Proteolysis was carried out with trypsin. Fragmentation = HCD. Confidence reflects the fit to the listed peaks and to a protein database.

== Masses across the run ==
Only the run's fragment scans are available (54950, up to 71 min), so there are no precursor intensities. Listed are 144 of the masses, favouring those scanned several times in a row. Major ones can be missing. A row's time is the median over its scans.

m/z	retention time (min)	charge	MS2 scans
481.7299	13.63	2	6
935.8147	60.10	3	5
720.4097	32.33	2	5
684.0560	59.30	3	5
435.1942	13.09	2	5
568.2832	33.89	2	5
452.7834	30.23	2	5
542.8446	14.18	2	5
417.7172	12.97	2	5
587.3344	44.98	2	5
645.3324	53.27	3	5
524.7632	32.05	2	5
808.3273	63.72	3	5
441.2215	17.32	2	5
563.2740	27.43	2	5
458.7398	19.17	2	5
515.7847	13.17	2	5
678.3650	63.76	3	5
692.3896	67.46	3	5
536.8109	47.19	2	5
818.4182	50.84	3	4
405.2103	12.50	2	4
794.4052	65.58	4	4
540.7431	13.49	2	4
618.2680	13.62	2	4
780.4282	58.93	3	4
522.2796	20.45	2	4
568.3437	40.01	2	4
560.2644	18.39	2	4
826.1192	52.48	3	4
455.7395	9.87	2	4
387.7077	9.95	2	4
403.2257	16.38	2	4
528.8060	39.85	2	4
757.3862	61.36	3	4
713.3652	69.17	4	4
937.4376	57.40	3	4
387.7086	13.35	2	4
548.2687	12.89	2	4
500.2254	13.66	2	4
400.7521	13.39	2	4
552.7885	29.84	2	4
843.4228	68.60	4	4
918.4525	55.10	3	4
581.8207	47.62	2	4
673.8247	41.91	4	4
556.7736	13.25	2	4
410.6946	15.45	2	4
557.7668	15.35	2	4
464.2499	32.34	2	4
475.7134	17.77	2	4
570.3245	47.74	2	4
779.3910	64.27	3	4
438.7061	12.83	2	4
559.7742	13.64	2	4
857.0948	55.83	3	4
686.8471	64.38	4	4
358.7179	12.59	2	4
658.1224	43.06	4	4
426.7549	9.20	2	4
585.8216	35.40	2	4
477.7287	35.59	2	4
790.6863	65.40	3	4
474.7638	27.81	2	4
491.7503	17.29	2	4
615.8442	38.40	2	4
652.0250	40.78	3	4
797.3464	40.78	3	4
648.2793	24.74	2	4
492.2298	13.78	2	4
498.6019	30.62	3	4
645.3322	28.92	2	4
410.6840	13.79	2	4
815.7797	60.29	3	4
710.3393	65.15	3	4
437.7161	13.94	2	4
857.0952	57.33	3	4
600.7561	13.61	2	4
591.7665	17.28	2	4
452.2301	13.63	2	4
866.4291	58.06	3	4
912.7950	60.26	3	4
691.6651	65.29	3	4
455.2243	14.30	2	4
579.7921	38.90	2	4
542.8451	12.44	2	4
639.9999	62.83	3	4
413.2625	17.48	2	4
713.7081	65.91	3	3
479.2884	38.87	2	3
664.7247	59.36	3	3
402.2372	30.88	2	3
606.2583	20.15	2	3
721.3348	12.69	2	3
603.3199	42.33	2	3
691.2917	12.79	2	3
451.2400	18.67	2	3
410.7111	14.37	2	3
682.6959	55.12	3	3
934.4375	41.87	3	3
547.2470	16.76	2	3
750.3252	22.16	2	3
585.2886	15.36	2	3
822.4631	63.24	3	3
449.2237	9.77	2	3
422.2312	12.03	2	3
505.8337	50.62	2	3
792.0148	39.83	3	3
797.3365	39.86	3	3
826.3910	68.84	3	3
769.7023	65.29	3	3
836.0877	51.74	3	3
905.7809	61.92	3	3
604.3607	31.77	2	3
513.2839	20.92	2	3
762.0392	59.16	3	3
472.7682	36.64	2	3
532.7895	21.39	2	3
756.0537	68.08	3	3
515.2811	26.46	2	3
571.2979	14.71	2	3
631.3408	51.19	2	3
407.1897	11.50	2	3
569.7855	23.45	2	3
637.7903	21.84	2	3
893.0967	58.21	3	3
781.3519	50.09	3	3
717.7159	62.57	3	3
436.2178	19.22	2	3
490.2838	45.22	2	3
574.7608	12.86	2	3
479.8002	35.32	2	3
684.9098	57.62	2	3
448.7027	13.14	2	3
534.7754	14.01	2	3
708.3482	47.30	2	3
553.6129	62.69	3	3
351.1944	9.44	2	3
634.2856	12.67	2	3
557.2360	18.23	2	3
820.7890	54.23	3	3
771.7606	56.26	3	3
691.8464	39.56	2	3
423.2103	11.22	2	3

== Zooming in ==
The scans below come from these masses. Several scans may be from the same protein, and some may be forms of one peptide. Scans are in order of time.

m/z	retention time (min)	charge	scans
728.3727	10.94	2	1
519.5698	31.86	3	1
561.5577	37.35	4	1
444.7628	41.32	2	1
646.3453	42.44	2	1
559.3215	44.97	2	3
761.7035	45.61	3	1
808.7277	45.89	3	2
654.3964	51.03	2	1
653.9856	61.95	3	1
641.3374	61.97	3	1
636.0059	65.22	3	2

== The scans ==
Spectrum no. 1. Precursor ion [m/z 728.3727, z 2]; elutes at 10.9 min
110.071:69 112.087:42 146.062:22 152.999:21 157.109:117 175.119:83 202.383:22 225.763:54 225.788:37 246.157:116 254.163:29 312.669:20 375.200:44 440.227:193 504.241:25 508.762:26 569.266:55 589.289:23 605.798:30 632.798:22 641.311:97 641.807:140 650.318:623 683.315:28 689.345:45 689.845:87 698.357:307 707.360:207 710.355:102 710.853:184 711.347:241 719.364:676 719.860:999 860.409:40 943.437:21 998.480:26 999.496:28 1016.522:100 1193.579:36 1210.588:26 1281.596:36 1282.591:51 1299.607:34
What each peak is:
175.119,y1
246.157,y2
375.200,y3
504.241,y4
1016.522,y8
508.762,y8++
1299.607,y11
650.318,y11++
254.163,b2
440.227,b4
569.266,b5
683.315,b6
1210.588,b10
605.798,b10++
1281.596,b11
641.311,b11++
157.109,y1-H2O
999.496,y8-NH3
1282.591,y11-NH3
641.807,y11-NH3++
632.798,b11-NH3++
719.364,prec-H2O++
719.860,prec-NH3++
112.087,R-NH3 immonium
Potential peptides:
#1 RPADENIREEAR, probable, 90%

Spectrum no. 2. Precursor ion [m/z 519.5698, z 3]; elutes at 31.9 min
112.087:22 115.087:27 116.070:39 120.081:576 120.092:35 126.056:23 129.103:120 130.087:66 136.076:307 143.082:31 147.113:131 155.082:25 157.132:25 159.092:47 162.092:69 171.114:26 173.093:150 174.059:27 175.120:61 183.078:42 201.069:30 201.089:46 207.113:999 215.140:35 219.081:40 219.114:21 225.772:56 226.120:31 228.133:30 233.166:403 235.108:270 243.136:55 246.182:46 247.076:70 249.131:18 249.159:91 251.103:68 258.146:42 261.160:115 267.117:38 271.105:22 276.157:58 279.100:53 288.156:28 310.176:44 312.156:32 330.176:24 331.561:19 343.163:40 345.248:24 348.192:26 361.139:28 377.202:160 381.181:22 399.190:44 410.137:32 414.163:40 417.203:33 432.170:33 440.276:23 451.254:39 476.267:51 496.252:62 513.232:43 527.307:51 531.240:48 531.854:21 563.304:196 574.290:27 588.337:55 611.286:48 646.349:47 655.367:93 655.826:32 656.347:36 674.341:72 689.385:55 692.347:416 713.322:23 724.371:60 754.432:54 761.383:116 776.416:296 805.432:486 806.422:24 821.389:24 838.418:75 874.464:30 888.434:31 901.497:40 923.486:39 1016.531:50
What each peak is:
147.113,y1
440.276,y3
527.307,y4
655.367,y5
754.432,y6
901.497,y7
451.254,y7++
1016.531,y8
574.290,y9++
655.826,y10++
247.076,b2
410.137,b3
129.103,y1-H2O
130.087,y1-NH3
219.081,a2
112.087,R-NH3 immonium
120.081,F immonium
136.076,Y immonium
Potential peptides:
#1 MDYMDFVQSHRK, secure, 99%

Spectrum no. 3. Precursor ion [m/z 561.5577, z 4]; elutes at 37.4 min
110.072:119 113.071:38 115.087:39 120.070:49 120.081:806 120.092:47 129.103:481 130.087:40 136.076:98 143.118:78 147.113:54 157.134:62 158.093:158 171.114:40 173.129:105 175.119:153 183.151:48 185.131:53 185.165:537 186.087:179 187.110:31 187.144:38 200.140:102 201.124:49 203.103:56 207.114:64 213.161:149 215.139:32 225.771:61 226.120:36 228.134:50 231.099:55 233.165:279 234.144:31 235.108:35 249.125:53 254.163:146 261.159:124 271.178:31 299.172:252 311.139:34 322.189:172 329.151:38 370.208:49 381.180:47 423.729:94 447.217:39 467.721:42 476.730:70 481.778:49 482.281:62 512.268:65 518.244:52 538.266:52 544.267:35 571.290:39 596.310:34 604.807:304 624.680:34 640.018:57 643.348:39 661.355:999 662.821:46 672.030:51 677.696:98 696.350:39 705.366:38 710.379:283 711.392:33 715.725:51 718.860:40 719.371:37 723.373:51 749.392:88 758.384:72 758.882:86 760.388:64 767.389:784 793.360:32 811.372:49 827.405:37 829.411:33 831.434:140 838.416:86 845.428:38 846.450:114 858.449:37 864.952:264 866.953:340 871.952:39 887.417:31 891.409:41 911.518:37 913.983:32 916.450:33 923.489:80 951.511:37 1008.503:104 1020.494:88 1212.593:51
What each peak is:
175.119,y1
322.189,y2
226.120,y3++
538.266,y4
604.807,y11++
718.860,y13++
767.389,y14++
831.434,y15++
866.953,y16++
923.489,y17++
677.696,y19+++
213.161,b2
158.093,y1-NH3
758.384,y14-H2O++
758.882,y14-NH3++
858.449,y16-NH3++
185.165,a2
299.172,int INA
370.208,int NALA
120.081,F immonium
Potential peptides:
#1 VINALAKPIDGRGEISASEFR, secure, 98%

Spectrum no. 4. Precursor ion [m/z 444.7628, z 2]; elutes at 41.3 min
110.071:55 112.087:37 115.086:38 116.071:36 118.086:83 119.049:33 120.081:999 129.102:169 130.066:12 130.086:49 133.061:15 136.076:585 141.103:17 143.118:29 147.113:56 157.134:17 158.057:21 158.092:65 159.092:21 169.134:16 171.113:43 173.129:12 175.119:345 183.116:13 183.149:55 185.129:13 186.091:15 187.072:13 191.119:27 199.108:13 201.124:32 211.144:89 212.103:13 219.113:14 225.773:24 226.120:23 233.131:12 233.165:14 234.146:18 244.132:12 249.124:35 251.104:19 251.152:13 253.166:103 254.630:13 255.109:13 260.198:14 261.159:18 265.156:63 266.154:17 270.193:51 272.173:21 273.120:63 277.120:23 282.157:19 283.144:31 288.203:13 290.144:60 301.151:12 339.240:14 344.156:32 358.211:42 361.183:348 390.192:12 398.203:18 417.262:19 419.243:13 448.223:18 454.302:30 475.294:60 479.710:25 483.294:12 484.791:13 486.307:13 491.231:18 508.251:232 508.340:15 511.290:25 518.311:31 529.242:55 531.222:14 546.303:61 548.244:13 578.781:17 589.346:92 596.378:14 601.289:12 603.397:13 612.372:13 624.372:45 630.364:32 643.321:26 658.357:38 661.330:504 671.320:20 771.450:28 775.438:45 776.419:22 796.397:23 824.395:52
What each peak is:
118.086,y1
265.156,y2
475.294,y4
603.397,y5
775.438,y7
171.113,b2
511.290,b5
624.372,b6
771.450,b7
199.108,b4-NH3++
143.118,a2
483.294,a5
596.378,a6
301.151,int GDK
339.240,int KPL
358.211,int PLF
398.203,int GDKP
486.307,int KPLF
120.081,F immonium
Potential peptides:
#1 LGDKPLFV, favoured, 80%

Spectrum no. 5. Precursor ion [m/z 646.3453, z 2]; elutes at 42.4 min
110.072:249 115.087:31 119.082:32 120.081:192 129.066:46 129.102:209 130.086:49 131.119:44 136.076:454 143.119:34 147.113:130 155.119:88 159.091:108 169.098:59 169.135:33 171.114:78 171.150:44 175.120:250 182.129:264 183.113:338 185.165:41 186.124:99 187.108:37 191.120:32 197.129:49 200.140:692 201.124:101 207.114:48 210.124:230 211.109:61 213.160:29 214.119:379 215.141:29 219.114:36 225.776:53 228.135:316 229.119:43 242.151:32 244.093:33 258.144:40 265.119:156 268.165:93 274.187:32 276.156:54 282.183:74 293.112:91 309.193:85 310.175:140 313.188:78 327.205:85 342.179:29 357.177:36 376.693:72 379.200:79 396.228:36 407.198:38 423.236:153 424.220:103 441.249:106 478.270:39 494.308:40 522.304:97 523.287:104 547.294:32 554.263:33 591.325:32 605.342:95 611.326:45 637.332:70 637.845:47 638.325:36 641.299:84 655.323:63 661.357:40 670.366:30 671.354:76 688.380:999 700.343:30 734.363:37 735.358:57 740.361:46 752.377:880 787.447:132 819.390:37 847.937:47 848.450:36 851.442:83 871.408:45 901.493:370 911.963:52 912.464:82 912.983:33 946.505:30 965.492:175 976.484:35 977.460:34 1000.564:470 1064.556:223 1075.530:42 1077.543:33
What each peak is:
175.120,y1
274.187,y2
655.323,y5
752.377,y6
376.693,y6++
851.442,y7
965.492,y8
1064.556,y9
228.135,b2
327.205,b3
441.249,b4
591.325,y5-CH4SO
688.380,y6-CH4SO
734.363,y6-H2O
735.358,y6-NH3
787.447,y7-CH4SO
901.493,y8-CH4SO
1000.564,y9-CH4SO
210.124,b2-H2O
211.109,b2-NH3
309.193,b3-H2O
310.175,b3-NH3
423.236,b4-H2O
424.220,b4-NH3
522.304,b5-H2O
523.287,b5-NH3
200.140,a2
637.332,prec-H2O++
313.188,int VVN
120.081,F immonium
Potential peptides:
#1 QVVNVPSFM(+15.99)VR, secure, 99%

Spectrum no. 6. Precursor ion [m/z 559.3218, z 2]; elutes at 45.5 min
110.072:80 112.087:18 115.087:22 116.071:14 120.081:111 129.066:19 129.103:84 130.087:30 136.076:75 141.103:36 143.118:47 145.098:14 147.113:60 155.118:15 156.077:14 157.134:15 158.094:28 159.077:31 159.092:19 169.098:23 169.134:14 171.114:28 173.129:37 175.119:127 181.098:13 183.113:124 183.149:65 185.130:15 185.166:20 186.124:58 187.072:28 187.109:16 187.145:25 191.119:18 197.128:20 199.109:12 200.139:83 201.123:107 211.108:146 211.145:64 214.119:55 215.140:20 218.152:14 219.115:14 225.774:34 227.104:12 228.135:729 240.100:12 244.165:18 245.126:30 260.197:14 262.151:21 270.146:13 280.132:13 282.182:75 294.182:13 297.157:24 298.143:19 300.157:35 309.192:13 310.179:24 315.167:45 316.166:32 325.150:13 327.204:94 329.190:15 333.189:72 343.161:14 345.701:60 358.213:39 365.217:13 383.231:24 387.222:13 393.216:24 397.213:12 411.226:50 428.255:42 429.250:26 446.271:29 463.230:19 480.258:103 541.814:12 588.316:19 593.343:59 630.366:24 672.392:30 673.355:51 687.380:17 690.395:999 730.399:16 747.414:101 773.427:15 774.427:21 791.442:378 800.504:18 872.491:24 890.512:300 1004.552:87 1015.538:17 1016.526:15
What each peak is:
175.119,y1
262.151,y2
333.189,y3
480.258,y4
593.343,y5
690.395,y6
345.701,y6++
791.442,y7
890.512,y8
1004.552,y9
228.135,b2
327.204,b3
428.255,b4
158.094,y1-NH3
245.126,y2-NH3
463.230,y4-NH3
773.427,y7-H2O
387.222,y7-H2O++
211.108,b2-NH3
309.192,b3-H2O
310.179,b3-NH3
411.226,b4-NH3
200.139,a2
159.077,int AS
171.114,int TP-CO
173.129,int VT-CO
181.098,int TP-H2O
183.113,int VT-H2O
183.149,int PL-CO
186.124,int NV-CO
191.119,int FA-CO
199.109,int TP
201.123,int VT
211.145,int PL
214.119,int NV
219.115,int FA
297.157,int NVT-H2O
315.167,int NVT
358.213,int PLF
429.250,int PLFA
112.087,R-NH3 immonium
120.081,F immonium
Potential peptides:
#1 LNVTPLFASR, secure, 99%

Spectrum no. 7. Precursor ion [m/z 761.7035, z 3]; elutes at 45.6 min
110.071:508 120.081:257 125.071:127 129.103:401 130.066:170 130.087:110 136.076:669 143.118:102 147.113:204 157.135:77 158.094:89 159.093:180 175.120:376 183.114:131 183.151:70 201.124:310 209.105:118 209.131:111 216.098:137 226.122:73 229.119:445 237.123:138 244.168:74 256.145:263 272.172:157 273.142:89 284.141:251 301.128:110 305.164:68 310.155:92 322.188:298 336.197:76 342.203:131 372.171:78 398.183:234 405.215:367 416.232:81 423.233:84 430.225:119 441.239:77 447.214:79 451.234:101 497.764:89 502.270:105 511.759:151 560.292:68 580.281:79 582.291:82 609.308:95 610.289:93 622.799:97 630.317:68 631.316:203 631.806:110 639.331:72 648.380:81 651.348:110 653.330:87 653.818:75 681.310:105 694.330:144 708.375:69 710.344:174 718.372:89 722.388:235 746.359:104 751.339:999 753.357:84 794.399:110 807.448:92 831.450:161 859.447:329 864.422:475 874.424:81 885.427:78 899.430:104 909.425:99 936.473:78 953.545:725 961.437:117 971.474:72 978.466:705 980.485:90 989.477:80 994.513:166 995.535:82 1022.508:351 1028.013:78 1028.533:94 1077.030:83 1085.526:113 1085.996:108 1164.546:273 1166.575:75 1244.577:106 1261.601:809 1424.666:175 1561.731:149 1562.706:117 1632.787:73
What each peak is: no ion series assigned
Potential peptides: unknown

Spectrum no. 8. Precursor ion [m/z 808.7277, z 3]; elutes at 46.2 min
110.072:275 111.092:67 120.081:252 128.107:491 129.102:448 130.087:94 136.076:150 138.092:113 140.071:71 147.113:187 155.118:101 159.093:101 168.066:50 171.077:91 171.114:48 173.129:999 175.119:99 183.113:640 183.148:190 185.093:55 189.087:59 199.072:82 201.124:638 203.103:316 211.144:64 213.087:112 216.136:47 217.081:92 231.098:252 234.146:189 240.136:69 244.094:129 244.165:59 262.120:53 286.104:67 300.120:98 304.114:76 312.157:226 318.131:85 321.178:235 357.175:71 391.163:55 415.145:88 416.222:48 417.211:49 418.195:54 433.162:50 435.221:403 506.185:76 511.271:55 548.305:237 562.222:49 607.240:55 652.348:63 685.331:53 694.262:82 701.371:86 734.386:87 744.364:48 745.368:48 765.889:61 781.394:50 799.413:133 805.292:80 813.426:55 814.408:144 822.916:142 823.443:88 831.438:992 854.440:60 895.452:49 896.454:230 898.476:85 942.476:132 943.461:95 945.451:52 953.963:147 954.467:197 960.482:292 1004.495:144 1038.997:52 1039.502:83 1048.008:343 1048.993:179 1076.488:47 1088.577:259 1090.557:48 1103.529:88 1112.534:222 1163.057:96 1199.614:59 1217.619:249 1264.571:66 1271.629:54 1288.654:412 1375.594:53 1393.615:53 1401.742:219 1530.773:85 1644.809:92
What each peak is:
147.113,y1
234.146,y2
321.178,y3
435.221,y4
548.305,y5
734.386,y6
831.438,y7
416.222,y7++
960.482,y8
1088.577,y9
1217.619,y10
1288.654,y11
1401.742,y12
701.371,y12++
1530.773,y13
765.889,y13++
1644.809,y14
822.916,y14++
896.454,y15++
953.963,y16++
1004.495,y17++
1048.008,y18++
1112.534,y19++
1163.057,y20++
201.124,b2
129.102,y1-H2O
130.087,y1-NH3
216.136,y2-H2O
417.211,y4-H2O
418.195,y4-NH3
813.426,y7-H2O
814.408,y7-NH3
942.476,y8-H2O
943.461,y8-NH3
1199.614,y10-H2O
1271.629,y11-NH3
945.451,y16-NH3++
1038.997,y18-H2O++
1039.502,y18-NH3++
1103.529,y19-H2O++
183.113,b2-H2O
312.157,b3-H2O
173.129,a2
171.077,int ST-H2O
189.087,int ST
199.072,int ES-H2O
203.103,int TE-CO
213.087,int TE-H2O
217.081,int ES
231.098,int TE
244.094,int NE
262.120,int FN
286.104,int STD-H2O
300.120,int TES-H2O
304.114,int STD
318.131,int TES
357.175,int NEL
391.163,int FNE
511.271,int PWLN
685.331,int PWLNSS
120.081,F immonium
159.093,W immonium
954.467,y16++ M+1
Potential peptides:
#1 VTESTDFNELAEKEPWLNSSK, secure, 99%

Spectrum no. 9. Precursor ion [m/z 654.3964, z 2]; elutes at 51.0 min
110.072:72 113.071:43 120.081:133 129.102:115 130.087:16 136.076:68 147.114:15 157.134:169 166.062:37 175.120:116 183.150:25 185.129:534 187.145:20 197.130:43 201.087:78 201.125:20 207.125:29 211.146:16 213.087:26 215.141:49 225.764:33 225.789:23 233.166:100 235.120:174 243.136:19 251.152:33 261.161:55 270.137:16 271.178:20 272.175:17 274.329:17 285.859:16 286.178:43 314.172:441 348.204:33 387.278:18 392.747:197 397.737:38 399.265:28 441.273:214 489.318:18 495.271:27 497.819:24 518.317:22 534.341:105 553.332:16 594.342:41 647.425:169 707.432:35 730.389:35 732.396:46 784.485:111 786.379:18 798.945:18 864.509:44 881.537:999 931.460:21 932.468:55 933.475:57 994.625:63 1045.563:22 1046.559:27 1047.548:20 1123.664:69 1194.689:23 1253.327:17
What each peak is:
175.120,y1
534.341,y4
647.425,y5
784.485,y6
392.747,y6++
881.537,y7
441.273,y7++
994.625,y8
497.819,y8++
1123.664,y9
185.129,b2
314.172,b3
271.178,y2-NH3
864.509,y7-NH3
553.332,y9-H2O++
157.134,a2
286.178,a3
183.150,int IP-CO
201.087,int AE
207.125,int PH-CO
211.146,int IP
215.141,int EI-CO
233.166,int LF-CO
235.120,int PH
243.136,int EI
251.152,int HL
261.161,int LF
348.204,int IPH
495.271,int PHLF
594.342,int PHLFV
110.072,H immonium
120.081,F immonium
Potential peptides:
#1 LAEIPHLFVLR, secure, 99%

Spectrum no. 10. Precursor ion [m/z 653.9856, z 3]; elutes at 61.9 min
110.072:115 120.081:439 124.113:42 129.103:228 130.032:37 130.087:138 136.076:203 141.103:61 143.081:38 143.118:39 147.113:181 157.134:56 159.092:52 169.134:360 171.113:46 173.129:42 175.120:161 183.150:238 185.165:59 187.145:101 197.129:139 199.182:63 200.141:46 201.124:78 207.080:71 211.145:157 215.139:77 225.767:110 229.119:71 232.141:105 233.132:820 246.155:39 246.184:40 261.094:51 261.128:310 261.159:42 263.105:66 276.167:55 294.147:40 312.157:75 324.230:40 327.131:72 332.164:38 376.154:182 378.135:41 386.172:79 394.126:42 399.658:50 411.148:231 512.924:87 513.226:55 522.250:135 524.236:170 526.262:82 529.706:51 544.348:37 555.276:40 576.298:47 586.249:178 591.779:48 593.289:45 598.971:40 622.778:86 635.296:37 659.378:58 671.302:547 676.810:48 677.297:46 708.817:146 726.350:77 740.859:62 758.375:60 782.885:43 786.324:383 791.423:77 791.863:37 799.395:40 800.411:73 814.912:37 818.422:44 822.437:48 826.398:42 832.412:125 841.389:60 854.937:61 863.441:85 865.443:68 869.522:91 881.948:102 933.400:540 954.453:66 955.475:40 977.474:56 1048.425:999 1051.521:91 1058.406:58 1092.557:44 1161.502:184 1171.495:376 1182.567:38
What each peak is:
147.113,y1
246.184,y2
544.348,y5
659.378,y6
822.437,y7
758.375,y13++
814.912,y14++
863.441,y15++
129.103,y1-H2O
130.087,y1-NH3
854.937,y15-NH3++
526.262,b5-H2O
207.080,a2
136.076,Y immonium
Potential peptides:
#1 M(+15.99)SPLVSELNLYDIANVK, carrying a calcium ion in place of two protons (+37.947 Da) at an undetermined site, outside chance, 35%
#2 MSP(+15.99)LVSELNLYDIANVK with a calcium ion in place of two protons (+37.947 Da) (unlocalised), outside chance, 5%

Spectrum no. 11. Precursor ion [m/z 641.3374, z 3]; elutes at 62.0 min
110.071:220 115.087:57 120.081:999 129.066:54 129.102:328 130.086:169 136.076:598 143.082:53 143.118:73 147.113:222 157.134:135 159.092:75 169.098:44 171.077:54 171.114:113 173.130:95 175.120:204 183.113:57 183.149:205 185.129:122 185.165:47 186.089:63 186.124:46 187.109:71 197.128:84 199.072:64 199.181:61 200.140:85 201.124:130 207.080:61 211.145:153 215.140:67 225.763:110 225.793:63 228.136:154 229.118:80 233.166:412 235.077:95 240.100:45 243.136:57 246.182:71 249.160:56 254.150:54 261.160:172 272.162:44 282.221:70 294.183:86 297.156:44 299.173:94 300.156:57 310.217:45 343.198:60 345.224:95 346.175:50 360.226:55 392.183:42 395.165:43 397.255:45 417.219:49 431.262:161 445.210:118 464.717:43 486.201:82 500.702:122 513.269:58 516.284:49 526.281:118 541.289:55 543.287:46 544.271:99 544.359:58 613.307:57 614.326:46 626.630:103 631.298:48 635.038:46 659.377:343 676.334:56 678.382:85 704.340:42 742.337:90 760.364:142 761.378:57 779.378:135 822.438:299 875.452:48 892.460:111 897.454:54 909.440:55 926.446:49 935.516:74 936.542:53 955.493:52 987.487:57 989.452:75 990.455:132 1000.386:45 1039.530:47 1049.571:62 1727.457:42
What each peak is:
147.113,y1
246.182,y2
360.226,y3
431.262,y4
659.377,y6
822.438,y7
935.516,y8
1049.571,y9
235.077,b2
445.210,b4
544.271,b5
760.364,b7
987.487,b9
129.102,y1-H2O
130.086,y1-NH3
343.198,y3-NH3
516.284,y9-H2O++
171.077,b2-CH4SO
613.307,b6-H2O
742.337,b7-H2O
207.080,a2
417.219,a4
299.173,int IAN
300.156,int DIA
392.183,int LYD
136.076,Y immonium
Potential peptides:
#1 M(+15.99)SPLVSELNLYDIANVK, secure, 99%

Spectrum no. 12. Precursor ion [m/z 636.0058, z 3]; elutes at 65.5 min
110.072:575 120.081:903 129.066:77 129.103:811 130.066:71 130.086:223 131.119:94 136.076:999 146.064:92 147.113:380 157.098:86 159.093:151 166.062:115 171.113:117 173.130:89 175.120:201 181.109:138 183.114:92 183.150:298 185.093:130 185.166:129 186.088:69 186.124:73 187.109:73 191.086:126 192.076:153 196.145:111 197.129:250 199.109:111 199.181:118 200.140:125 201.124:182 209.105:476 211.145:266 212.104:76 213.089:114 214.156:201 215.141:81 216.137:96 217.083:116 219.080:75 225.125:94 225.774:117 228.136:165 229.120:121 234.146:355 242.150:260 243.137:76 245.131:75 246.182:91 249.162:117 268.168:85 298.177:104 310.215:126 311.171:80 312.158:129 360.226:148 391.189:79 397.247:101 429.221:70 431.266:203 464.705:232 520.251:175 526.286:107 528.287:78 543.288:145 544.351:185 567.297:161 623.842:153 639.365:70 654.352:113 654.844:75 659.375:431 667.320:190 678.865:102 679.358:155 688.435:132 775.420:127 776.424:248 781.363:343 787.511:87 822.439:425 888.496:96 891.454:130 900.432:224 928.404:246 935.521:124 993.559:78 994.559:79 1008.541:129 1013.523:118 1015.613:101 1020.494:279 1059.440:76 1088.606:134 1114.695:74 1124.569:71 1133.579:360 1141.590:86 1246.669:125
Against scan 11, this peptide measures about 15.99 Da lighter. Shared peaks include scan 11's y1, y2, y3, y4, y6, y7 and y8. Shifted by that mass: scan 11's b2 to 219.080, b4 to 429.221, b5 to 528.287.
What each peak is:
147.113,y1
246.182,y2
360.226,y3
431.266,y4
216.137,y4++
544.351,y5
659.375,y6
822.439,y7
935.521,y8
219.080,b2
429.221,b4
528.287,b5
129.103,y1-H2O
130.086,y1-NH3
191.086,a2
298.177,int SPL
310.215,int PLV
397.247,int SPLV
526.286,int PLVSE
136.076,Y immonium
Potential peptides:
#1 MSPLVSELNLYDIANVK, secure, 99%

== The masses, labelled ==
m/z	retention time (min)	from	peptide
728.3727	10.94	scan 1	RPADENIREEAR
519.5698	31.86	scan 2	MDYMDFVQSHRK
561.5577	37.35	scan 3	VINALAKPIDGRGEISASEFR
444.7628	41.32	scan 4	LGDKPLFV (uncertain)
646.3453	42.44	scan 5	QVVNVPSFM(+15.99)VR
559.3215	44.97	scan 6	LNVTPLFASR
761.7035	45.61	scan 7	unknown
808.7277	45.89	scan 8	VTESTDFNELAEKEPWLNSSK
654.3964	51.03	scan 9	LAEIPHLFVLR
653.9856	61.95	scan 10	M(+15.99)SPLVSELNLYDIANVK plus a calcium ion in place of two protons (+37.947 Da), site not determined (only a guess)
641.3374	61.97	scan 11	M(+15.99)SPLVSELNLYDIANVK
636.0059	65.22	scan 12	MSPLVSELNLYDIANVK